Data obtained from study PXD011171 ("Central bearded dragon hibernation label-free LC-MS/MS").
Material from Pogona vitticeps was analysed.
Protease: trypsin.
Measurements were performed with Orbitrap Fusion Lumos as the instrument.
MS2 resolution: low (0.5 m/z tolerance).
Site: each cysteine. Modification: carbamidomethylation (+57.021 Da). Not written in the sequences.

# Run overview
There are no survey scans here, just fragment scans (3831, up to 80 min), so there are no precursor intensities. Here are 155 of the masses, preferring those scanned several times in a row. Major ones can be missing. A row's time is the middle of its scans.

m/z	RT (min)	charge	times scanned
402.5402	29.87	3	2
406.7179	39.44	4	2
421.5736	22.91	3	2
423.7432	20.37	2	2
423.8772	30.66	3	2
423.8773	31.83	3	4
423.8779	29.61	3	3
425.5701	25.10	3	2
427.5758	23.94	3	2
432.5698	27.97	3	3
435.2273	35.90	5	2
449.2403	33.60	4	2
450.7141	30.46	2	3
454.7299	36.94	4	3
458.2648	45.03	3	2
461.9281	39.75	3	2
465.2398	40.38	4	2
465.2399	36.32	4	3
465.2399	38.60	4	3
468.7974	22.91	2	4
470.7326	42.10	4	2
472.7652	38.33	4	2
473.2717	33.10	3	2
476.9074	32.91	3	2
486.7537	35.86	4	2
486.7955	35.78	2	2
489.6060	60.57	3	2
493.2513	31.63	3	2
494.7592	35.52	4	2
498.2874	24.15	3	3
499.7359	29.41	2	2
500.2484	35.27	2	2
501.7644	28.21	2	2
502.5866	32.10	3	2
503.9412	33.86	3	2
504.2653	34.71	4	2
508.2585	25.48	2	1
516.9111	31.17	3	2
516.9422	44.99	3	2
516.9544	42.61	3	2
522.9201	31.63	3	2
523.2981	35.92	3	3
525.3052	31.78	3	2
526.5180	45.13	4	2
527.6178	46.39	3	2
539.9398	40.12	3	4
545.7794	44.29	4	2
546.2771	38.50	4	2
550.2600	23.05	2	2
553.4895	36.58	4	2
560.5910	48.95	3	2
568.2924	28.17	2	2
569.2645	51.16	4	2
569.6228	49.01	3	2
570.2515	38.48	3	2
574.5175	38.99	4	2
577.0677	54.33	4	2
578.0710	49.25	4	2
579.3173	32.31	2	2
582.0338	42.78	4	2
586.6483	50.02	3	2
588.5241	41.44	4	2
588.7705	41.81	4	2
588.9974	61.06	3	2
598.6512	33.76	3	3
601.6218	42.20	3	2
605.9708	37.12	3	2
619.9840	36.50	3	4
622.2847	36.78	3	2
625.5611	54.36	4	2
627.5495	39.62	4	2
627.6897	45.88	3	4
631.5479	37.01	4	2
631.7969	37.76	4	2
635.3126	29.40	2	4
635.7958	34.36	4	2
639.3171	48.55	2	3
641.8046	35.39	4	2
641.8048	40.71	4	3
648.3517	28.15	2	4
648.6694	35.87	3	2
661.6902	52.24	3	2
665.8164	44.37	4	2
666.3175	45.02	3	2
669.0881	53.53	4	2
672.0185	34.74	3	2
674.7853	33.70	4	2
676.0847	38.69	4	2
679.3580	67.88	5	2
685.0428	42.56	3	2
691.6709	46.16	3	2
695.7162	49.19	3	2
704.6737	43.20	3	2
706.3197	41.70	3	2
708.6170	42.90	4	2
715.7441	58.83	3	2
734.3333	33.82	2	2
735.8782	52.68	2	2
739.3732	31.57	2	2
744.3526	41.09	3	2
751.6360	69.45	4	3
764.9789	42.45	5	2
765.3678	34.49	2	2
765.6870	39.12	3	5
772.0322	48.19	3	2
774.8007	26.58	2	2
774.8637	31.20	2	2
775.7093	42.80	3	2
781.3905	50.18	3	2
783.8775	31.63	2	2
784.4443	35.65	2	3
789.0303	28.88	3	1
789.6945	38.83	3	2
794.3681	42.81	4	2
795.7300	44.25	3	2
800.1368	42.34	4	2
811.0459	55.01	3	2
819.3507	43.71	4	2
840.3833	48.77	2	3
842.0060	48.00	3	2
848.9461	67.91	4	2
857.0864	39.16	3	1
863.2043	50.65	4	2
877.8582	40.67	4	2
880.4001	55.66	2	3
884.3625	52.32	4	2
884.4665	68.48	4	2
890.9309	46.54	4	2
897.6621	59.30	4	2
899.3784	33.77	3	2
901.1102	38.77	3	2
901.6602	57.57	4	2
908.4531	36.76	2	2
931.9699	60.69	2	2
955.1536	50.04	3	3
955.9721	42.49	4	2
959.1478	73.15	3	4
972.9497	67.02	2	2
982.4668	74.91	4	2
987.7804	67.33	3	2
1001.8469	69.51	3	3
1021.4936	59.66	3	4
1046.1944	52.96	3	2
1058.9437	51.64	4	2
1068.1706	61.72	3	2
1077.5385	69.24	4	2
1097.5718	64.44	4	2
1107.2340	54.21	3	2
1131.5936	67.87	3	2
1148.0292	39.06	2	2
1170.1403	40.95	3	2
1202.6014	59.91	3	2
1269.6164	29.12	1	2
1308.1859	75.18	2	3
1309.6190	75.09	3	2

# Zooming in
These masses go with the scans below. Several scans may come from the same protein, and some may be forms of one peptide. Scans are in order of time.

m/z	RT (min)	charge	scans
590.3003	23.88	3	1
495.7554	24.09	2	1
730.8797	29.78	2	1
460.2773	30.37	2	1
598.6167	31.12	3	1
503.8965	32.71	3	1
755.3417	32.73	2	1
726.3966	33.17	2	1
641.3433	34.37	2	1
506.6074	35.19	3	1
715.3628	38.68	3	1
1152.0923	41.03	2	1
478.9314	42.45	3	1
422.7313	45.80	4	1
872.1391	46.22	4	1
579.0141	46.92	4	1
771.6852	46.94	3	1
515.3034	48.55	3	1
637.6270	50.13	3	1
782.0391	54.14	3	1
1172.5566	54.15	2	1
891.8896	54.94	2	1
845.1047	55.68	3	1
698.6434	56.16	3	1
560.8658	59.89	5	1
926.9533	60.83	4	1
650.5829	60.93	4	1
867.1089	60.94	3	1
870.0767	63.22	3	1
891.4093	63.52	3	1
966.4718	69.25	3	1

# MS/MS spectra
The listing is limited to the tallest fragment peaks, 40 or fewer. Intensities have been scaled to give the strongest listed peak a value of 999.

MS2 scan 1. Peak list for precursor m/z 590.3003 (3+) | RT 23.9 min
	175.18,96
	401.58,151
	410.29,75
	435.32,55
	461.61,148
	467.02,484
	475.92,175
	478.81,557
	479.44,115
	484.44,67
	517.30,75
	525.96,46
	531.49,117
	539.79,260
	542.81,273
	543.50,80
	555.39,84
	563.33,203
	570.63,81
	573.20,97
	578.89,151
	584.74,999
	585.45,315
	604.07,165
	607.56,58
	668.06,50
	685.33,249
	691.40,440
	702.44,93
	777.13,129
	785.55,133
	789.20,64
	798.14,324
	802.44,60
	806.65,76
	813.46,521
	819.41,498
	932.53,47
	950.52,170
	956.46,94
Peptide call: ASFQVGTEEEKKM[Oxidation]LR
Confidence in the match: 0.90
Source protein: Nuclear pore complex protein Nup214 isoform X4 (NUP214, A0A6J0TWW1)
Explained peaks: y_1 (175.18) | y_3 (435.32) | y_4 (563.33) | b_11 2+ (604.07) | b_12 2+ (668.06) | b_14 2+ (798.14) | b_6-NH3 (573.20) | b_14-H2O 2+ (789.20) | y_8 2+ or b_10 2+ (539.79) | y_5 or b_7 (691.40) | p-H2O 3+ (584.74)

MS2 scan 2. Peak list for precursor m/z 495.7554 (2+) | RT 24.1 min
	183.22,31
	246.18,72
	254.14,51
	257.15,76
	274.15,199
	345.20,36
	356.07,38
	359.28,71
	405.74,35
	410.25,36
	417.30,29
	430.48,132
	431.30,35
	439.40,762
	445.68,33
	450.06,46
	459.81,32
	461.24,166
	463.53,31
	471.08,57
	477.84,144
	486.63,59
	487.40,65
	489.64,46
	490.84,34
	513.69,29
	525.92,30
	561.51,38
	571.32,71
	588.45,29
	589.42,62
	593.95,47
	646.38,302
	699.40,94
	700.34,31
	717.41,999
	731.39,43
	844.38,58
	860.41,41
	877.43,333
Peptide call: LCAGKGQEK
Confidence in the match: 0.95
Source protein: Serotransferrin (TF, A0A6J0T3Z2)
Explained peaks: y_4 (461.24) | y_5 (589.42) | y_6 (646.38) | y_7 (717.41) | y_7 2+ (359.28) | y_8 (877.43) | y_8 2+ (439.40) | b_2 (274.15) | b_3 (345.20) | b_8 (844.38) | y_5-H2O (571.32) | y_7-H2O (699.40) | y_8-NH3 (860.41) | y_8-H2O 2+ (430.48) | a_2 (246.18)

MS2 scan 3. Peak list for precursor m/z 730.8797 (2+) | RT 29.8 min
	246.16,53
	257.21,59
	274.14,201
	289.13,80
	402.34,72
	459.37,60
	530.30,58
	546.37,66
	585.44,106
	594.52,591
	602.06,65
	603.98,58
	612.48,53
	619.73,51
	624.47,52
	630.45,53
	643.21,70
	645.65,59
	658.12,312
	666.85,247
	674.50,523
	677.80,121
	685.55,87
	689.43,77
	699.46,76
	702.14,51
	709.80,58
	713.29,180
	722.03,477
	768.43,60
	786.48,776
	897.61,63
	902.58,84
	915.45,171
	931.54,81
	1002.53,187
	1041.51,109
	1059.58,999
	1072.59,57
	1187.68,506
Peptide call: LCKGSEPGSRIEK
Confidence in the match: 0.99
Source protein: Serotransferrin (TF, A0A6J0T3Z2)
Explained peaks: y_6 (689.43) | y_7 (786.48) | y_8 (915.45) | y_9 (1002.53) | y_10 (1059.58) | y_10 2+ (530.30) | y_11 (1187.68) | y_11 2+ (594.52) | y_12 2+ (674.50) | b_2 (274.14) | b_3 (402.34) | b_4 (459.37) | b_5 (546.37) | b_10 (1072.59) | b_12 2+ (658.12) | y_7-H2O (768.43) | y_8-H2O (897.61) | y_10-H2O (1041.51) | y_11-H2O 2+ (585.44) | a_2 (246.16) | p-H2O 2+ (722.03)

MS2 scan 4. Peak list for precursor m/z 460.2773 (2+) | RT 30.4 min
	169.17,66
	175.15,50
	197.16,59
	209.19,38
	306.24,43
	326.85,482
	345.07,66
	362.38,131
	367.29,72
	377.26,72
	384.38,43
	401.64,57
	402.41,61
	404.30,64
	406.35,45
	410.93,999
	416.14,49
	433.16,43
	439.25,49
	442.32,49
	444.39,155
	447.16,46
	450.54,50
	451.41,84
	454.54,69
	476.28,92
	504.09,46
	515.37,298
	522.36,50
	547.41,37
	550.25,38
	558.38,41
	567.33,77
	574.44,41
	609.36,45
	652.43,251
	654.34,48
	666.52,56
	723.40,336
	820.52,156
Peptide call: VPAHAVVAR
Confidence in the match: 0.99
Source protein: Serotransferrin (TF, A0A6J0T3Z2)
Explained peaks: y_1 (175.15) | y_4 (444.39) | y_5 (515.37) | y_6 (652.43) | y_6 2+ (326.85) | y_7 (723.40) | y_7 2+ (362.38) | y_8 (820.52) | y_8 2+ (410.93) | b_2 (197.16) | b_5 (476.28) | a_2 (169.17) | a_4 (377.26) | a_6 (547.41) | p-H2O 2+ (451.41)

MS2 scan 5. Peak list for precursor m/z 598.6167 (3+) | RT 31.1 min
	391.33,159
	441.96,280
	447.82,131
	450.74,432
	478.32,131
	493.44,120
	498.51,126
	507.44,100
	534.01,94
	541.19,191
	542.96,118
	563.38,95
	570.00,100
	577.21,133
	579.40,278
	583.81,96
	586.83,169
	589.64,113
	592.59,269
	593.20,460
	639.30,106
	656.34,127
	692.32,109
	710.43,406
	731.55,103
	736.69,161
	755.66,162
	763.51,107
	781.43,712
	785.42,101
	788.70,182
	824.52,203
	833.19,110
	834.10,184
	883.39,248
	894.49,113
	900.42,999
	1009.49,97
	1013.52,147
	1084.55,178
Peptide call: QRQGGEEDIAMTHGHK
Confidence in the match: 0.99
Source protein: Septin (SEPT2, A0A6J0T064)
Explained peaks: y_4 (478.32) | y_5 (579.40) | y_6 (710.43) | y_7 (781.43) | y_7 2+ (391.33) | y_8 (894.49) | y_8 2+ (447.82) | y_9 (1009.49) | y_10 2+ (570.00) | b_6 (656.34) | b_7 (785.42) | b_8 (900.42) | b_8 2+ (450.74) | b_9 (1013.52) | b_9 2+ (507.44) | b_10 (1084.55) | b_10 2+ (542.96) | b_6-NH3 (639.30) | b_10-H2O 2+ (534.01) | y_14 2+ or b_14 2+ (755.66) | b_15 2+ or y_15-H2O 2+ (824.52)

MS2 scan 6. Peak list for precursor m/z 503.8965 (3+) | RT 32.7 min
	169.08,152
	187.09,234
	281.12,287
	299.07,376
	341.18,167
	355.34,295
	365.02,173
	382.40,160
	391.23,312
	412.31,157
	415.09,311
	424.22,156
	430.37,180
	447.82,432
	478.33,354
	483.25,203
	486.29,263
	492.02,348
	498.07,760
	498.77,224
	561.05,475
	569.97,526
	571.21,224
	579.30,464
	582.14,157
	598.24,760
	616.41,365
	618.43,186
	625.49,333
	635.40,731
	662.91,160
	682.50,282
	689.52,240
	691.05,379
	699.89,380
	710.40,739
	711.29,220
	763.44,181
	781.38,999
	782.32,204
Against scan 5, this peptide measures about 284.16 Da lighter. Recurring here: that scan's y_4, y_5, y_6, y_7, y_7 2+, y_8 2+ and y_10 2+. Moved by the same mass: that scan's b_8 to 616.41 (b_6 here).
Peptide call: QGGEEDIAMTHGHK
Confidence in the match: 0.99
Source protein: Septin (SEPT2, A0A6J0T064)
Explained peaks: y_3 (341.18) | y_4 (478.33) | y_5 (579.30) | y_6 (710.40) | y_7 (781.38) | y_7 2+ (391.23) | y_8 2+ (447.82) | y_8 3+ (299.07) | y_10 2+ (569.97) | y_12 2+ (662.91) | b_6 (616.41) | y_7-H2O (763.44) | y_7-H2O 2+ (382.40) | b_2-NH3 (169.08) | b_5-H2O (483.25) | b_6-H2O (598.24) | b_13 2+ or y_13-H2O 2+ (682.50) | p-H2O 3+ (498.07) | y_6 13C (711.29) | y_7 13C (782.32)

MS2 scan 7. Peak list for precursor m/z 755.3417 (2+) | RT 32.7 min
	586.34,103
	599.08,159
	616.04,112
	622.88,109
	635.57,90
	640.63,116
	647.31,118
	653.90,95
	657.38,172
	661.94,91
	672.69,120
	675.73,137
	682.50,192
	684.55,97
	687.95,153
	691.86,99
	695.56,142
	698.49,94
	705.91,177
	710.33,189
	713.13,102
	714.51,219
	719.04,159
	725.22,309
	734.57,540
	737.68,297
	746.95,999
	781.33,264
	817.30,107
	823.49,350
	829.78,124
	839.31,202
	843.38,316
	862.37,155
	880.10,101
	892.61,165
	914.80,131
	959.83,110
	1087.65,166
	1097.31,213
The same neutral mass as scan 6, at another charge and at about the same time. Recurring here: that scan's b_6, y_6 and y_7.
Peptide call: QGGEEDIAMTHGHK
Confidence in the match: 0.90
Source protein: Septin (SEPT2, A0A6J0T064)
Explained peaks: y_6 (710.33) | y_7 (781.33) | b_6 (616.04) | b_6-NH3 (599.08)

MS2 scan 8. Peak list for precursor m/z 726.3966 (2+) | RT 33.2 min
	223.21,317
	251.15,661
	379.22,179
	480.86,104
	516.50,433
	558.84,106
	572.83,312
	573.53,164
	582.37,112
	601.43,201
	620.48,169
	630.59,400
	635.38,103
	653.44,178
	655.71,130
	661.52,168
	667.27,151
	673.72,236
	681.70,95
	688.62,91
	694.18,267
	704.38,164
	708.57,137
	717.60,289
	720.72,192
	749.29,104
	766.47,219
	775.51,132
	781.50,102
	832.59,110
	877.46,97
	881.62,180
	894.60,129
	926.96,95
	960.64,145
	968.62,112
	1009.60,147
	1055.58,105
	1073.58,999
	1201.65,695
Peptide call: HLKPVEQKAIDSS
Confidence in the match: 0.99
Source protein: Large ribosomal subunit protein uL30m (MRPL30, A0A6J0UMI7)
Explained peaks: y_8 (877.46) | y_10 (1073.58) | y_11 (1201.65) | y_11 2+ (601.43) | b_2 (251.15) | b_3 (379.22) | b_6 (704.38) | b_7 (832.59) | b_8 (960.64) | b_8 2+ (480.86) | b_9 2+ (516.50) | b_10 2+ (572.83) | b_11 2+ (630.59) | y_10-H2O (1055.58) | a_2 (223.21) | p-H2O 2+ (717.60)

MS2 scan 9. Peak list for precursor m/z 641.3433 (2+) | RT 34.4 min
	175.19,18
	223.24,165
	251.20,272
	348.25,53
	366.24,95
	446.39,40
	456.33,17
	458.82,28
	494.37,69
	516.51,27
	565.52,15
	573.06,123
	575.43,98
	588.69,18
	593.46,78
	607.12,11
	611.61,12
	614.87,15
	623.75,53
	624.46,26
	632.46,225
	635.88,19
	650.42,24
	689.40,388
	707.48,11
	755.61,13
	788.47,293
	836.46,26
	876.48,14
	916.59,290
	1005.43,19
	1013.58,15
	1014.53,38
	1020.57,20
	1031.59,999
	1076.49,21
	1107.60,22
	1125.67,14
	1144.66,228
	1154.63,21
Peptide call: HLSSFHRIER
Confidence in the match: 0.60
Source protein: C2H2-type domain-containing protein (LOC110077044, A0ABM5G9B7), if the peptide is right
Explained peaks: y_1 (175.19) | y_8 (1031.59) | y_8 2+ (516.51) | y_9 (1144.66) | y_9 2+ (573.06) | b_2 (251.20) | b_9 (1107.60) | y_8-H2O (1013.58) | y_8-NH3 (1014.53) | a_2 (223.24) | p-H2O 2+ (632.46)

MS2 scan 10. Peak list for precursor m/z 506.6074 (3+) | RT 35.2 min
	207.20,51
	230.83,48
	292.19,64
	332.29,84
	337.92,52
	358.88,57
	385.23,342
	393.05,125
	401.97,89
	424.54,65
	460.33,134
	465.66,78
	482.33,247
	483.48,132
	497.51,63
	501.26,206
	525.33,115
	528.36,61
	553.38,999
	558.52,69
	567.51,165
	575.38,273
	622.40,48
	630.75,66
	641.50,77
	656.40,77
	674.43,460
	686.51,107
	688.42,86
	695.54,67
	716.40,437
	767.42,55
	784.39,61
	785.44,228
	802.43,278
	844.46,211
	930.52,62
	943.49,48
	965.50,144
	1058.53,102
Peptide call: RLDPAYQVDKGQK
Confidence in the match: 0.99
Source protein: Myosin-binding protein C, cardiac-type (MYBPC3, A0ABM5F9V1)
Explained peaks: y_3 (332.29) | y_4 (460.33) | y_4 2+ (230.83) | y_5 (575.38) | y_6 (674.43) | y_6 2+ (337.92) | y_7 (802.43) | y_7 2+ (401.97) | y_8 (965.50) | y_10 2+ (567.51) | b_3 (385.23) | b_4 (482.33) | b_5 (553.38) | b_6 (716.40) | b_6 2+ (358.88) | b_7 (844.46) | b_8 (943.49) | b_9 (1058.53) | b_11 2+ (622.40) | b_12 2+ (686.51) | y_6-H2O (656.40) | y_7-H2O (784.39) | y_7-NH3 (785.44) | a_5 (525.33) | a_6 (688.42)

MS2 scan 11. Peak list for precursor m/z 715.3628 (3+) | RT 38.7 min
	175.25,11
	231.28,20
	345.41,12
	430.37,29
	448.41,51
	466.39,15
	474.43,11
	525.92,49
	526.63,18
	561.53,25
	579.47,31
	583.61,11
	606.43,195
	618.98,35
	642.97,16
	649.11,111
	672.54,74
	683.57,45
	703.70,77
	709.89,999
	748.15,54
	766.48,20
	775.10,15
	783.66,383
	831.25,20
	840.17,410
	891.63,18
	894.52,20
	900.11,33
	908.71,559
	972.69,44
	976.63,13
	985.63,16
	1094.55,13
Peptide call: unassigned

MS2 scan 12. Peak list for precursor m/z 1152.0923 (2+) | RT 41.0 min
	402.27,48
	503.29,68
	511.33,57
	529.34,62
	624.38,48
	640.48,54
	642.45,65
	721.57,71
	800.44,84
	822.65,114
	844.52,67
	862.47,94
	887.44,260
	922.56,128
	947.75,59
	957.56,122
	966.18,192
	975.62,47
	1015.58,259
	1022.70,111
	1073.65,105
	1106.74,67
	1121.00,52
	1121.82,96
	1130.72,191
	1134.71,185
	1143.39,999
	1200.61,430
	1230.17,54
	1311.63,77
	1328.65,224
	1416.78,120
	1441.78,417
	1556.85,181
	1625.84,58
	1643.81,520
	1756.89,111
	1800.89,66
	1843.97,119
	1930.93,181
Peptide call: TGTISSISDLQGKKSCHTGLGR
Confidence in the match: 0.99
Source protein: Serotransferrin (TF, A0A6J0T3Z2)
Explained peaks: y_4 (402.27) | y_5 (503.29) | y_6 (640.48) | y_7 (800.44) | y_8 (887.44) | y_9 (1015.58) | y_11 (1200.61) | y_12 (1328.65) | y_13 (1441.78) | y_13 2+ (721.57) | y_14 (1556.85) | y_15 (1643.81) | y_15 2+ (822.65) | y_16 (1756.89) | y_17 (1843.97) | y_17 2+ (922.56) | y_18 (1930.93) | y_18 2+ (966.18) | y_19 2+ (1022.70) | b_9 (862.47) | b_10 (975.62) | b_14 (1416.78) | b_17 (1800.89) | y_12-NH3 (1311.63) | y_15-H2O (1625.84) | b_6-H2O (529.34) | b_7-H2O (642.45) | b_9-H2O (844.52) | b_10-H2O (957.56) | p-H2O 2+ (1143.39)

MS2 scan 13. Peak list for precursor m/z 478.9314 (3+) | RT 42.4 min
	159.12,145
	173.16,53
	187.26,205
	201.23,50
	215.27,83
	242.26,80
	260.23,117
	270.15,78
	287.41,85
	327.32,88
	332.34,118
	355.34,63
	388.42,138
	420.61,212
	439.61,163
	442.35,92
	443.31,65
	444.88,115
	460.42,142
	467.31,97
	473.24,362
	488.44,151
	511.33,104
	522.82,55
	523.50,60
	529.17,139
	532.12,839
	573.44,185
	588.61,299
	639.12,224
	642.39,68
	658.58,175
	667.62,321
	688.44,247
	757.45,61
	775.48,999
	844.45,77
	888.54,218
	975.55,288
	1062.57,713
Compared with scan 12, this peptide measures about 868.40 Da lighter. Moved by the same mass, divided by the ion's charge: scan 12's y_11 to 332.34 (y_3 here), y_12 to 460.42 (y_4 here), y_13 to 573.44 (y_5 here), y_13 2+ to 287.41 (y_5 2+ here), y_14 to 688.44 (y_6 here).
Peptide call: TGTISSISDLQGKK
Confidence in the match: 0.99
Source protein: Serotransferrin (TF, A0A6J0T3Z2)
Explained peaks: y_3 (332.34) | y_4 (460.42) | y_5 (573.44) | y_5 2+ (287.41) | y_6 (688.44) | y_7 (775.48) | y_7 2+ (388.42) | y_8 (888.54) | y_8 2+ (444.88) | y_10 (1062.57) | y_10 2+ (532.12) | y_11 2+ (588.61) | y_12 2+ (639.12) | y_13 2+ (667.62) | b_2 (159.12) | b_3 (260.23) | b_4 2+ (187.26) | y_7-H2O (757.45) | y_10-H2O 2+ (522.82) | y_13-H2O 2+ (658.58) | b_3-H2O (242.26) | b_4-H2O (355.34) | b_7-H2O (642.39) | b_9-H2O (844.45) | y_4-H2O or b_5-H2O (442.35) | y_9 2+ or b_10 2+ (488.44) | y_9 or b_10 (975.55) | p-H2O 3+ (473.24)

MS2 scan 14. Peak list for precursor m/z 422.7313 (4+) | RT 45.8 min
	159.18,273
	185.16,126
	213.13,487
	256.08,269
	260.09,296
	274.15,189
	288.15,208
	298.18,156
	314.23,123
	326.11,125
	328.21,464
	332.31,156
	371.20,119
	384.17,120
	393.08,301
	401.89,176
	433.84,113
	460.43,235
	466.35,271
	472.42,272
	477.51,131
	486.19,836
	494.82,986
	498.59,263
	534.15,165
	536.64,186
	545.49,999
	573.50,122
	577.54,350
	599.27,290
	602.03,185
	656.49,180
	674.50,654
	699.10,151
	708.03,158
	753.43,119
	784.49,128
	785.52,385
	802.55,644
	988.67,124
Peptide call: ASDPDITWQTLKGKK
Confidence in the match: 0.99
Source protein: Serotransferrin (TF, A0A6J0T3Z2)
Explained peaks: y_3 (332.31) | y_4 (460.43) | y_5 (573.50) | y_6 (674.50) | y_7 (802.55) | y_8 (988.67) | y_8 2+ (494.82) | y_9 2+ (545.49) | y_10 2+ (602.03) | y_12 2+ (708.03) | y_12 3+ (472.42) | b_3 (274.15) | b_4 (371.20) | b_5 (486.19) | b_6 (599.27) | y_3-H2O (314.23) | y_6-H2O (656.49) | b_3-H2O (256.08) | y_7 2+ or y_10 3+ (401.89) | y_12-H2O 2+ or b_13-NH3 2+ (699.10) | Imm-W (159.18)

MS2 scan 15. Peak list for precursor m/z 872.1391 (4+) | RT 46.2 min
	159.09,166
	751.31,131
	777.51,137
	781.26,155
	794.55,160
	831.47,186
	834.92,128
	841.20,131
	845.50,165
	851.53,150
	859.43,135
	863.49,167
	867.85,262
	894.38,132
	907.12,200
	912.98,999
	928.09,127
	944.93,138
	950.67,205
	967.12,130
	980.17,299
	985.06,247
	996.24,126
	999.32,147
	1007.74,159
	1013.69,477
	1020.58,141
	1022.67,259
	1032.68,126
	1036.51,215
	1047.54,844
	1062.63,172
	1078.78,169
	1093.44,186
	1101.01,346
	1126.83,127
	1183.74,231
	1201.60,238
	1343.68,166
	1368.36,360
Peptide call: WCTTSDPEQEKCHNLQKCFSSQQLSCVK
Confidence in the match: 0.90
Source protein: Serotransferrin (TF, A0A6J0T3Z2)
Explained peaks: y_9 (1036.51) | y_10 (1183.74) | y_11 (1343.68) | y_17 2+ (1062.63) | y_18 2+ (1126.83) | y_19 3+ (794.55) | y_22 2+ (1368.36) | y_24 3+ (980.17) | y_25 3+ (1013.69) | y_26 3+ (1047.54) | b_6 (751.31) | y_7-NH3 (845.50) | b_16-H2O 2+ or b_16-NH3 2+ (999.32) | b_16 2+ or y_25-H2O 3+ (1007.74) | p-H2O 4+ (867.85) | Imm-W (159.09)

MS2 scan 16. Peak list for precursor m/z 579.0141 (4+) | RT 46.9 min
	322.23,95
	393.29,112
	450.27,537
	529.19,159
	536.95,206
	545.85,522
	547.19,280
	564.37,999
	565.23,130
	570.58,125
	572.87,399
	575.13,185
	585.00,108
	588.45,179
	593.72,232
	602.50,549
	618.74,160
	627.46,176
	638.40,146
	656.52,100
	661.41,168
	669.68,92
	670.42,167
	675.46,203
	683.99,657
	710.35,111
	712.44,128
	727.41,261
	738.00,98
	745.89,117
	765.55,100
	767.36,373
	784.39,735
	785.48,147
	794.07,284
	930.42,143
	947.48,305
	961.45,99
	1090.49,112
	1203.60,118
Peptide call: NKCKDNSNEIYYGYNGAFR
Confidence in the match: 0.99
Source protein: Serotransferrin (TF, A0A6J0T3Z2)
Explained peaks: y_2 (322.23) | y_3 (393.29) | y_4 (450.27) | y_5 (564.37) | y_6 (727.41) | y_7 (784.39) | y_8 (947.48) | b_8 (961.45) | b_9 (1090.49) | b_9 2+ (545.85) | b_10 (1203.60) | b_10 2+ (602.50) | b_11 2+ (683.99) | b_12 2+ (765.55) | b_13 2+ (794.07) | y_6-NH3 (710.35) | y_7-NH3 (767.36) | y_8-NH3 (930.42) | b_9-H2O 2+ (536.95) | y_5 13C (565.23) | y_7 13C (785.48)

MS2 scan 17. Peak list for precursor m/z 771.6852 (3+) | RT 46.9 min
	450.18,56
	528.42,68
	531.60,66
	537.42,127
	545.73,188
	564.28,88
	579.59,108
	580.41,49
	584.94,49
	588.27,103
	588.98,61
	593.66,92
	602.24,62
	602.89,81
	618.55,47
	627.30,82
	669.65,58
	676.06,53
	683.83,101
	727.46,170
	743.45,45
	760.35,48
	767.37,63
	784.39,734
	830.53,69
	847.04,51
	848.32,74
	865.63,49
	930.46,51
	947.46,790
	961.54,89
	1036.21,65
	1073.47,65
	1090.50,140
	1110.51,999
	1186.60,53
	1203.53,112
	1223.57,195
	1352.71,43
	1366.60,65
The same neutral mass as scan 16, at another charge and at about the same time. The peaks in common include that scan's b_10, b_10 2+, b_11 2+, y_4, y_5, y_6, y_7 and y_8.
Peptide call: NKCKDNSNEIYYGYNGAFR
Confidence in the match: 0.99
Source protein: Serotransferrin (TF, A0A6J0T3Z2)
Explained peaks: y_4 (450.18) | y_5 (564.28) | y_6 (727.46) | y_7 (784.39) | y_8 (947.46) | y_9 (1110.51) | y_10 (1223.57) | y_11 (1352.71) | y_17 2+ (1036.21) | b_6 (760.35) | b_9 (1090.50) | b_9 2+ (545.73) | b_10 (1203.53) | b_10 2+ (602.24) | b_11 (1366.60) | b_11 2+ (683.83) | y_7-NH3 (767.37) | y_8-NH3 (930.46) | b_9-NH3 (1073.47) | b_10-NH3 (1186.60) | b_10-H2O 2+ or b_10-NH3 2+ (593.66)

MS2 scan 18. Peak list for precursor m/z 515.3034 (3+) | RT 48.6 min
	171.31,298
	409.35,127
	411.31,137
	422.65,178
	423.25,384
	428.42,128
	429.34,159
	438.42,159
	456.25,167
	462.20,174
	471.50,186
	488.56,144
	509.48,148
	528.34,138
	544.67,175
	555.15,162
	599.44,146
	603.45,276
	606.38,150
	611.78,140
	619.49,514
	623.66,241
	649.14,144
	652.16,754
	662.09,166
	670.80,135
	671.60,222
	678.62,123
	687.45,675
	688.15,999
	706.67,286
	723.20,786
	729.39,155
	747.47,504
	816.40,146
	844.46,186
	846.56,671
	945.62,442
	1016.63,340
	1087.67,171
Peptide call: VAAGGTAAVVKPIFSR
Confidence in the match: 0.99
Source protein: NADH dehydrogenase [ubiquinone] 1 alpha subcomplex subunit 6 (NDUFA6, A0A6J0T871)
Explained peaks: y_3 (409.35) | y_5 (619.49) | y_6 (747.47) | y_7 (846.56) | y_8 (945.62) | y_9 (1016.63) | y_10 (1087.67) | y_10 2+ (544.67) | y_12 2+ (623.66) | y_13 2+ (652.16) | y_14 2+ (687.45) | y_15 2+ (723.20) | b_7 (528.34) | b_8 (599.44) | y_6-H2O (729.39) | y_14-H2O 2+ (678.62)

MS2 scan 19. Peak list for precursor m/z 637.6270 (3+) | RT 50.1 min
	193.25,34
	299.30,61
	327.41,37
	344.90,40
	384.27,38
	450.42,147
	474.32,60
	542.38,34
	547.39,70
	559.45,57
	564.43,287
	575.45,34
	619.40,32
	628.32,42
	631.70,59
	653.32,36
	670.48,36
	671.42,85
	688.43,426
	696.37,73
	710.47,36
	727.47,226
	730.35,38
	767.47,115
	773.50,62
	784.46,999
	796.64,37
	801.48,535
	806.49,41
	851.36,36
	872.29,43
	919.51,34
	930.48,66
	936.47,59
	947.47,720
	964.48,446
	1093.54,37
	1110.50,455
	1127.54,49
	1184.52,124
Relative to scan 16, this peptide measures about 402.17 Da lighter. Recurring here: that scan's y_4, y_6, y_7 and y_8. Moved by the same mass, divided by the ion's charge: that scan's b_8 to 559.45 (b_5 here), b_9 to 688.43 (b_6 here), b_9 2+ to 344.90 (b_6 2+ here), b_10 to 801.48 (b_7 here).
Peptide call: KDNSNEIYYGYNGAFR
Confidence in the match: 0.99
Source protein: Serotransferrin (TF, A0A6J0T3Z2)
Explained peaks: y_4 (450.42) | y_6 (727.47) | y_7 (784.46) | y_8 (947.47) | y_9 (1110.50) | b_5 (559.45) | b_6 (688.43) | b_6 2+ (344.90) | b_7 (801.48) | b_8 (964.48) | b_9 (1127.54) | b_10 (1184.52) | y_6-NH3 (710.47) | y_7-NH3 (767.47) | y_8-NH3 (930.48) | y_9-NH3 (1093.54) | b_5-NH3 (542.38) | b_6-H2O (670.48) | b_6-NH3 (671.42) | a_7 (773.50) | y_5 or b_9 2+ (564.43)

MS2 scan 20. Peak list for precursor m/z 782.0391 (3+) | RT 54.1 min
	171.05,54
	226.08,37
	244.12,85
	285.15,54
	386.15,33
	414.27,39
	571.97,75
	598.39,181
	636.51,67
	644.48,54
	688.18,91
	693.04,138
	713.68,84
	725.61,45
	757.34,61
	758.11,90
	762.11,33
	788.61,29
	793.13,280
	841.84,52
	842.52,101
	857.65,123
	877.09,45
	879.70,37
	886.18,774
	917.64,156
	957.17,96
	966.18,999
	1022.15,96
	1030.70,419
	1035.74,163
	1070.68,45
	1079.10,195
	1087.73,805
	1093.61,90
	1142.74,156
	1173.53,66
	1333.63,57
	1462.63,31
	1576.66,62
Peptide call: AVNECGEAEIECRLDVRVPQ
Confidence in the match: 0.99
Source protein: Myosin-binding protein C, cardiac-type (MYBPC3, A0ABM5F9V1)
Explained peaks: y_2 (244.12) | y_5 (598.39) | y_6 (713.68) | y_9 (1142.74) | y_10 2+ (636.51) | y_11 2+ (693.04) | y_12 2+ (757.34) | y_13 2+ (793.13) | y_14 2+ (857.65) | y_15 2+ (886.18) | y_16 2+ (966.18) | y_16 3+ (644.48) | y_17 2+ (1030.70) | y_18 2+ (1087.73) | y_18 3+ (725.61) | b_2 (171.05) | b_3 (285.15) | b_4 (414.27) | y_2-H2O (226.08) | y_15-H2O 2+ (877.09) | y_16-H2O 2+ (957.17)

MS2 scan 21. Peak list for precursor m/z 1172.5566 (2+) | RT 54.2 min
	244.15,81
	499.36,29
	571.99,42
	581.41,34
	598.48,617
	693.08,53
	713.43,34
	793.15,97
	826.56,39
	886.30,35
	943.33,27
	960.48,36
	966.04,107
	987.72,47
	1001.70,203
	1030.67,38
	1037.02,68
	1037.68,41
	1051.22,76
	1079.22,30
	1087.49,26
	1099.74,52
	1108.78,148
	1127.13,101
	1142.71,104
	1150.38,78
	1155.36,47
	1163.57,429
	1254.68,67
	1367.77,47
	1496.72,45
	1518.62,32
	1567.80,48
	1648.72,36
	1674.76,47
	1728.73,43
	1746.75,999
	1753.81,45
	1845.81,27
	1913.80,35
The same neutral mass as scan 20, in a different charge state and at about the same time. Recurring here: scan 20's y_6, y_9, y_11 2+, y_13 2+, y_15 2+, y_16 2+, y_17 2+ and y_18 2+.
Peptide call: AVNECGEAEIECRLDVRVPQ
Confidence in the match: 0.99
Source protein: Myosin-binding protein C, cardiac-type (MYBPC3, A0ABM5F9V1)
Explained peaks: y_2 (244.15) | y_4 (499.36) | y_5 (598.48) | y_6 (713.43) | y_7 (826.56) | y_9 (1142.71) | y_11 2+ (693.08) | y_13 2+ (793.15) | y_15 2+ (886.30) | y_16 2+ (966.04) | y_17 2+ (1030.67) | y_18 2+ (1087.49) | b_9 (960.48) | b_13 (1518.62) | b_15 (1746.75) | b_16 (1845.81) | b_17 2+ (1001.70) | b_18 2+ (1051.22) | b_19 2+ (1099.74) | y_5-NH3 (581.41) | y_10-NH3 (1254.68) | y_11-NH3 (1367.77) | y_12-NH3 (1496.72) | y_13-NH3 (1567.80) | y_15-NH3 (1753.81) | y_16-NH3 (1913.80) | b_9-NH3 (943.33) | b_15-H2O (1728.73) | p-H2O 2+ (1163.57)

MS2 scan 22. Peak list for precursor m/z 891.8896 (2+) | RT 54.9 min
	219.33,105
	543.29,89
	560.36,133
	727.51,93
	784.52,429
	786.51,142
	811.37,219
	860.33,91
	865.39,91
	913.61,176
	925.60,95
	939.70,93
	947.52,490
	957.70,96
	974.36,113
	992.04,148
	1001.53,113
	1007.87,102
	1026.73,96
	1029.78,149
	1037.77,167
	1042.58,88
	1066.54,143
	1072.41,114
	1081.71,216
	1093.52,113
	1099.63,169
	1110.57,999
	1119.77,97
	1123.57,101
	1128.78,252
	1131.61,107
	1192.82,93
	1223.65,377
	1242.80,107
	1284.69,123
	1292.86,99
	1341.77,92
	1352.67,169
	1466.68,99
Compared with scan 19, the neutral mass is about 128.09 Da lighter. Recurring here: scan 19's y_6, y_7, y_8 and y_9. Moved by the same mass: scan 19's b_6 to 560.36 (b_5 here).
Peptide call: DNSNEIYYGYNGAFR
Confidence in the match: 0.99
Source protein: Serotransferrin (TF, A0A6J0T3Z2)
Explained peaks: y_6 (727.51) | y_7 (784.52) | y_8 (947.52) | y_9 (1110.57) | y_10 (1223.65) | y_11 (1352.67) | y_12 (1466.68) | b_5 (560.36) | y_9-NH3 (1093.52) | b_5-NH3 (543.29)

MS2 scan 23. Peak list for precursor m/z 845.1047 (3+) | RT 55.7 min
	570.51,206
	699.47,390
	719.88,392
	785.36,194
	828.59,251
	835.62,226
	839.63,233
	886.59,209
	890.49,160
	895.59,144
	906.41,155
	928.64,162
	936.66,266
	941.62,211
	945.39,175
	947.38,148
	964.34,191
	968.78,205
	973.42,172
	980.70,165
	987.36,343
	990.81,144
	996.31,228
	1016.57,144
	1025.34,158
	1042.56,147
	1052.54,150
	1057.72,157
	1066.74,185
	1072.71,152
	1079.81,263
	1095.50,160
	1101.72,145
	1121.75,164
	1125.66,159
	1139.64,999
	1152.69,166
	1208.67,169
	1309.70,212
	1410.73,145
Peptide call: VSSTWTTTTSATGLPTLEPAPMKR
Confidence in the match: 0.99
Source protein: Phosphodiesterase (PDE3A, A0ABM5GDV0)
Explained peaks: y_6 (699.47) | y_7 (828.59) | y_8 (941.62) | y_9 (1042.56) | y_10 (1139.64) | y_10 2+ (570.51) | y_12 (1309.70) | y_13 (1410.73) | y_15 2+ (785.36) | y_16 2+ (835.62) | y_18 2+ (936.66) | y_19 2+ (987.36) | b_10 (1052.54) | y_23-H2O 2+ (1208.67) | y_21-H2O 2+ or y_10-H2O (1121.75)

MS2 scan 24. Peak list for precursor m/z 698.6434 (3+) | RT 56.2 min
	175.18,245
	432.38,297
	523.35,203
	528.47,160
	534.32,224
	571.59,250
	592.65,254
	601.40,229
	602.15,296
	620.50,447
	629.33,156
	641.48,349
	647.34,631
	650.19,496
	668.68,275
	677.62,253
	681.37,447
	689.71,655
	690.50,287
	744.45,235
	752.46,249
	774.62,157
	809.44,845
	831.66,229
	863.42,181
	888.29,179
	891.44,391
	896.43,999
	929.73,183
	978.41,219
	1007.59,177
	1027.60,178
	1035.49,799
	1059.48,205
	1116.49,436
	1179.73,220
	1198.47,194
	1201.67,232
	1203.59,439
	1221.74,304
Peptide call: CTRNDPFSGYSGAFNCLK
Confidence in the match: 0.99
Source protein: Serotransferrin (TF, A0A6J0T3Z2)
Explained peaks: y_4 (534.32) | y_5 (681.37) | y_6 (752.46) | y_7 (809.44) | y_8 (896.43) | y_9 (1059.48) | y_10 (1116.49) | y_11 (1203.59) | y_11 2+ (602.15) | b_5 (647.34) | b_6 (744.45) | b_7 (891.44) | b_8 (978.41) | b_9 (1035.49) | b_10 (1198.47) | b_5-H2O (629.33) | a_7 (863.42)

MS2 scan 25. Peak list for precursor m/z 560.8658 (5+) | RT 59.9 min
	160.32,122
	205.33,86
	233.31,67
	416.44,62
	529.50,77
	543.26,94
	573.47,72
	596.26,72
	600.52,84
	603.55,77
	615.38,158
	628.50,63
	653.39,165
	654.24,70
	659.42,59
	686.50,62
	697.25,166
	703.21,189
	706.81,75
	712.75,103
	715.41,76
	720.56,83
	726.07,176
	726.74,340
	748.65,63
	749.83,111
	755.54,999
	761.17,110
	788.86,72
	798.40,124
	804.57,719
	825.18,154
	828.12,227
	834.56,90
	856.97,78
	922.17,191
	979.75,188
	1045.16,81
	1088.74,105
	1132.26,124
Peptide call: MTSAFSSMDGHEDGRELDFSALLRK
Confidence in the match: 0.99
Source protein: Myosin-binding protein C, cardiac-type (MYBPC3, A0ABM5F9V1)
Explained peaks: y_3 (416.44) | y_4 (529.50) | y_5 (600.52) | y_7 (834.56) | y_12 2+ (703.21) | y_14 2+ (825.18) | y_16 2+ (922.17) | y_16 3+ (615.38) | y_17 2+ (979.75) | y_18 2+ (1045.16) | y_18 3+ (697.25) | y_19 2+ (1088.74) | y_20 2+ (1132.26) | y_23 3+ (856.97) | b_2 (233.31) | a_2 (205.33)

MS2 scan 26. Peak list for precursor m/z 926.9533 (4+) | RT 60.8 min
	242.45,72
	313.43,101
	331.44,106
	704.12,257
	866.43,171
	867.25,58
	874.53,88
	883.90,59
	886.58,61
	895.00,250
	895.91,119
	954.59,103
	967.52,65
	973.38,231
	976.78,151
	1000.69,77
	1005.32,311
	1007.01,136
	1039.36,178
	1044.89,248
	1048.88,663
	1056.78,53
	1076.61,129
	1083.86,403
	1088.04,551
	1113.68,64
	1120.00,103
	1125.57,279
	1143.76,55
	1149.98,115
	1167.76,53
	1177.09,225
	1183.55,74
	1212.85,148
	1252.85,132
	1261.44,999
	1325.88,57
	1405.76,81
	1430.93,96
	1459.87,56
Peptide call: GTTAIENTGPNKPAWASGYGPNDFQLLCLNGERR
Confidence in the match: 0.99
Source protein: Serotransferrin (TF, A0A6J0T3Z2)
Explained peaks: y_11 (1405.76) | y_14 2+ (866.43) | y_15 2+ (895.00) | y_16 2+ (976.78) | y_17 2+ (1005.32) | y_18 2+ (1048.88) | y_19 2+ (1083.86) | y_20 2+ (1177.09) | y_21 2+ (1212.85) | y_22 2+ (1261.44) | y_23 3+ (883.90) | y_25 2+ (1430.93) | y_26 3+ (973.38) | y_27 3+ (1007.01) | y_28 3+ (1044.89) | y_29 3+ (1088.04) | y_30 3+ (1125.57) | y_9-NH3 (1113.68) | y_2 or b_4 (331.44)

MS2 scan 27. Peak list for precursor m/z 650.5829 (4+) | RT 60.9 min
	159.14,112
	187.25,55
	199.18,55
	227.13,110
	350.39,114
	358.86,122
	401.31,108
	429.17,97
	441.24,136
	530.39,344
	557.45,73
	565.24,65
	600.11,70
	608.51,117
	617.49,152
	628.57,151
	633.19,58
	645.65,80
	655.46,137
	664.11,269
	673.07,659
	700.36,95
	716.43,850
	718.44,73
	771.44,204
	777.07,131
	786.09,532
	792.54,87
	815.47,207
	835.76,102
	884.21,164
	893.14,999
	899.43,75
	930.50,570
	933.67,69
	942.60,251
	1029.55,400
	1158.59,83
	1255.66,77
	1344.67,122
Peptide call: SVNRNEAKTESQPEVDVWEILR
Confidence in the match: 0.99
Source protein: Myosin-binding protein C, cardiac-type (MYBPC3, A0ABM5F9V1)
Explained peaks: y_3 (401.31) | y_4 (530.39) | y_5 (716.43) | y_5 2+ (358.86) | y_6 (815.47) | y_7 (930.50) | y_8 (1029.55) | y_9 (1158.59) | y_10 (1255.66) | b_2 (187.25) | b_6 (700.36) | b_7 (771.44) | b_8 (899.43) | b_10 2+ (565.24) | b_12 (1344.67) | b_12 2+ (673.07) | b_14 2+ (786.09) | b_15 2+ (835.76) | b_15 3+ (557.45) | b_16 2+ (893.14) | b_17 2+ (942.60) | b_8-H2O 2+ (441.24) | b_12-H2O 2+ (664.11) | b_14-H2O 2+ (777.07) | b_16-H2O 2+ (884.21) | b_17-H2O 2+ (933.67) | Imm-W (159.14)

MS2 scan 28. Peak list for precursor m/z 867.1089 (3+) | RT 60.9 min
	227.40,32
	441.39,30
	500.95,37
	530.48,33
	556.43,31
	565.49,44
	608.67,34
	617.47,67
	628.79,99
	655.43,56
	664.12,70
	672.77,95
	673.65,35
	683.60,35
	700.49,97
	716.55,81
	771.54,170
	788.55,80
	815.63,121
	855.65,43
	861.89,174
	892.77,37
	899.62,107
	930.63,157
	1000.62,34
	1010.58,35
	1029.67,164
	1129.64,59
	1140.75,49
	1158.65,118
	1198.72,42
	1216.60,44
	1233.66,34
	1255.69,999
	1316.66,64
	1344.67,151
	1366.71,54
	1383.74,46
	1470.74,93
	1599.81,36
Same neutral mass as scan 27, in a different charge state and at about the same time. Shared peaks include that scan's b_12 2+, y_4, y_5, y_6, y_7, y_8, y_9 and y_10.
Peptide call: SVNRNEAKTESQPEVDVWEILR
Confidence in the match: 0.99
Source protein: Myosin-binding protein C, cardiac-type (MYBPC3, A0ABM5F9V1)
Explained peaks: y_4 (530.48) | y_5 (716.55) | y_6 (815.63) | y_7 (930.63) | y_8 (1029.67) | y_9 (1158.65) | y_10 (1255.69) | y_11 (1383.74) | y_12 (1470.74) | y_13 (1599.81) | b_6 (700.49) | b_7 (771.54) | b_8 (899.62) | b_9 (1000.62) | b_9 2+ (500.95) | b_10 (1129.64) | b_10 2+ (565.49) | b_11 (1216.60) | b_12 (1344.67) | b_12 2+ (672.77) | y_9-H2O (1140.75) | y_11-NH3 (1366.71) | b_12-H2O 2+ (664.12)

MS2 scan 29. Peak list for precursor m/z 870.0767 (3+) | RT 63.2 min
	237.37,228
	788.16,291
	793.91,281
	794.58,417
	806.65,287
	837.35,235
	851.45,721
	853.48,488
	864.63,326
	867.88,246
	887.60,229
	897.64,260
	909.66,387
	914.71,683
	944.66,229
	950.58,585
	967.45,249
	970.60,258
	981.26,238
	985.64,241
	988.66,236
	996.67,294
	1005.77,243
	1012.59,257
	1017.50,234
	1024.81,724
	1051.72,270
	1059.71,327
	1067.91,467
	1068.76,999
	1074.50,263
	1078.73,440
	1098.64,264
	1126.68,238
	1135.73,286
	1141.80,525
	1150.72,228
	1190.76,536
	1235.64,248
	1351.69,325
Peptide call: NDPFSGYSGAFNCLKSGAGDVAFVK
Confidence in the match: 0.90
Source protein: Serotransferrin (TF, A0A6J0T3Z2)
Explained peaks: y_8 (806.65) | y_10 (950.58) | y_11 (1078.73) | y_13 (1351.69) | y_18 2+ (914.71) | y_20 2+ (1024.81) | y_21 2+ (1067.91) | y_22 2+ (1141.80) | y_23 3+ (793.91) | b_8-NH3 (851.45) | b_11-NH3 (1126.68)

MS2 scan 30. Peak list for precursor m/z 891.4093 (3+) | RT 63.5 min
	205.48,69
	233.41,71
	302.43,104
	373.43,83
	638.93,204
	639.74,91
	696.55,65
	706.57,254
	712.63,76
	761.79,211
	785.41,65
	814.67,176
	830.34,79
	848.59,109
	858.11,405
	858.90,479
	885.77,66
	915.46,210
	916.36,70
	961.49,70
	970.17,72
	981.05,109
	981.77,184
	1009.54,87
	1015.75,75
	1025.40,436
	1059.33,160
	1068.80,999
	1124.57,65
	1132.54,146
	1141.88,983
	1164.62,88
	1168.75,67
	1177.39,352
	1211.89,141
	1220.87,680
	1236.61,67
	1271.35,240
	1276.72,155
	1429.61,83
Against scan 25, the neutral mass is about 128.09 Da lighter. Shifted by that mass, divided by the ion's charge: that scan's y_7 to 706.57 (y_6 here), y_12 2+ to 638.93 (y_11 2+ here), y_16 2+ to 858.11 (y_15 2+ here), y_17 2+ to 915.46 (y_16 2+ here), y_18 2+ to 981.05 (y_17 2+ here).
Peptide call: MTSAFSSMDGHEDGRELDFSALLR
Confidence in the match: 0.90
Source protein: Myosin-binding protein C, cardiac-type (MYBPC3, A0ABM5F9V1)
Explained peaks: y_6 (706.57) | y_11 (1276.72) | y_11 2+ (638.93) | y_12 2+ (696.55) | y_15 2+ (858.11) | y_16 2+ (915.46) | y_17 2+ (981.05) | y_19 3+ (712.63) | y_20 2+ (1141.88) | y_20 3+ (761.79) | y_21 2+ (1177.39) | y_21 3+ (785.41) | y_22 2+ (1220.87) | y_23 2+ (1271.35) | y_20-H2O 2+ (1132.54) | a_11 (1124.57) | y_19-H2O 2+ or y_19-NH3 2+ (1059.33) | y_22-H2O 2+ or y_22-NH3 2+ (1211.89) | p-H2O 3+ (885.77)

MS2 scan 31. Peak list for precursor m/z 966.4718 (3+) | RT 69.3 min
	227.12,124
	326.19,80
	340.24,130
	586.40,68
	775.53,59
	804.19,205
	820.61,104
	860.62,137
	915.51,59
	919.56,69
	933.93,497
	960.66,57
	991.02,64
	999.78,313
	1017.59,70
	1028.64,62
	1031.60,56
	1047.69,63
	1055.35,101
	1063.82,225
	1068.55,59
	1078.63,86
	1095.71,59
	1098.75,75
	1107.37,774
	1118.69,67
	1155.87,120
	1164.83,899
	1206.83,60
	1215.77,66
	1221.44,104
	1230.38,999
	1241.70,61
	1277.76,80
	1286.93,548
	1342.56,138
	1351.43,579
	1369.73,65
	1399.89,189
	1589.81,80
Peptide call: VPELMDSQMFLGYQYYTATQSLRR
Confidence in the match: 0.99
Source protein: Serotransferrin (TF, A0A6J0T3Z2)
Explained peaks: y_9 (1095.71) | y_12 2+ (775.53) | y_13 2+ (804.19) | y_14 2+ (860.62) | y_15 2+ (933.93) | y_16 2+ (999.78) | y_17 2+ (1063.82) | y_18 2+ (1107.37) | y_19 2+ (1164.83) | y_20 2+ (1230.38) | y_21 2+ (1286.93) | y_22 2+ (1351.43) | y_23 2+ (1399.89) | b_3 (326.19) | b_9 (1031.60) | y_8-NH3 (915.51) | y_9-NH3 (1078.63) | y_10-NH3 (1241.70) | y_11-NH3 (1369.73) | y_13-NH3 (1589.81) | y_17-NH3 2+ (1055.35) | y_21-H2O 2+ (1277.76) | b_14 2+ or y_20 3+ (820.61) | y_19-H2O 2+ or y_19-NH3 2+ (1155.87) | y_20-H2O 2+ or y_20-NH3 2+ (1221.44) | y_22-H2O 2+ or y_22-NH3 2+ (1342.56) | p-H2O 3+ (960.66)

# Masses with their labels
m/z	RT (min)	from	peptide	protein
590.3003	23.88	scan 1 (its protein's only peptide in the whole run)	ASFQVGTEEEKKM[Oxidation]LR	NUP214 (rests on one peptide)
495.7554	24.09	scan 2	LCAGKGQEK	Serotransferrin (A0A6J0T3Z2)
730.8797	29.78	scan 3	LCKGSEPGSRIEK	Serotransferrin (A0A6J0T3Z2)
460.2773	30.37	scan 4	VPAHAVVAR	Serotransferrin (A0A6J0T3Z2)
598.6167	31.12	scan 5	QRQGGEEDIAMTHGHK	SEPT2
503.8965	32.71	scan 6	QGGEEDIAMTHGHK	SEPT2
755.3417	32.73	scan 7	QGGEEDIAMTHGHK	SEPT2
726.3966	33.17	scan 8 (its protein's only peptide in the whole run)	HLKPVEQKAIDSS	MRPL30 (rests on one peptide)
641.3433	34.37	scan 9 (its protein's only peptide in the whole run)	HLSSFHRIER (uncertain)	C2H2-type domain-containing protein (A0ABM5G9B7), if the peptide is right (rests on one peptide)
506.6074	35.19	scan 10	RLDPAYQVDKGQK	MYBPC3
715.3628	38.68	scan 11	not assigned	-
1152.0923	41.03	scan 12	TGTISSISDLQGKKSCHTGLGR	Serotransferrin (A0A6J0T3Z2)
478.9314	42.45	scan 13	TGTISSISDLQGKK	Serotransferrin (A0A6J0T3Z2)
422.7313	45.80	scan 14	ASDPDITWQTLKGKK	Serotransferrin (A0A6J0T3Z2)
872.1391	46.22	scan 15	WCTTSDPEQEKCHNLQKCFSSQQLSCVK	Serotransferrin (A0A6J0T3Z2)
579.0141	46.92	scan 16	NKCKDNSNEIYYGYNGAFR	Serotransferrin (A0A6J0T3Z2)
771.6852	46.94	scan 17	NKCKDNSNEIYYGYNGAFR	Serotransferrin (A0A6J0T3Z2)
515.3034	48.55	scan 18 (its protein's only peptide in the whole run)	VAAGGTAAVVKPIFSR	NDUFA6 (rests on one peptide)
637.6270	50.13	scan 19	KDNSNEIYYGYNGAFR	Serotransferrin (A0A6J0T3Z2)
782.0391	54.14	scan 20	AVNECGEAEIECRLDVRVPQ	MYBPC3
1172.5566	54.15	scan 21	AVNECGEAEIECRLDVRVPQ	MYBPC3
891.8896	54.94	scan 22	DNSNEIYYGYNGAFR	Serotransferrin (A0A6J0T3Z2)
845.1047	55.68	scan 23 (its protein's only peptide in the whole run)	VSSTWTTTTSATGLPTLEPAPMKR	PDE3A (rests on one peptide)
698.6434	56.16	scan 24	CTRNDPFSGYSGAFNCLK	Serotransferrin (A0A6J0T3Z2)
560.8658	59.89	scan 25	MTSAFSSMDGHEDGRELDFSALLRK	MYBPC3
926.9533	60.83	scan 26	GTTAIENTGPNKPAWASGYGPNDFQLLCLNGERR	Serotransferrin (A0A6J0T3Z2)
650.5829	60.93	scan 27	SVNRNEAKTESQPEVDVWEILR	MYBPC3
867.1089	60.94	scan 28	SVNRNEAKTESQPEVDVWEILR	MYBPC3
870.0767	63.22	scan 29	NDPFSGYSGAFNCLKSGAGDVAFVK	Serotransferrin (A0A6J0T3Z2)
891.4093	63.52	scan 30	MTSAFSSMDGHEDGRELDFSALLR	MYBPC3
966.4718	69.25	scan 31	VPELMDSQMFLGYQYYTATQSLRR	Serotransferrin (A0A6J0T3Z2)

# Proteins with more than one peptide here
- Scans 2, 3, 4, 12, 13, 14, 15, 16, 17, 19, 22, 24, 26, 29 and 31: 14 peptides of Serotransferrin (TF, A0A6J0T3Z2). These scans cover residues 25-52, 115-136, 187-223, 261-269, 319-342, 451-465, 515-546 and 559-592 of its 702 residues.
- Scans 5, 6 and 7: 2 peptides of Septin (SEPT2, A0A6J0T064). These scans cover residues 347-362 of its 363 residues.
- Scans 10, 20, 21, 25, 27, 28 and 30: 5 peptides of Myosin-binding protein C, cardiac-type (MYBPC3, A0ABM5F9V1). These scans cover residues 290-314, 320-341, 383-395 and 1270-1289 of its 1289 residues.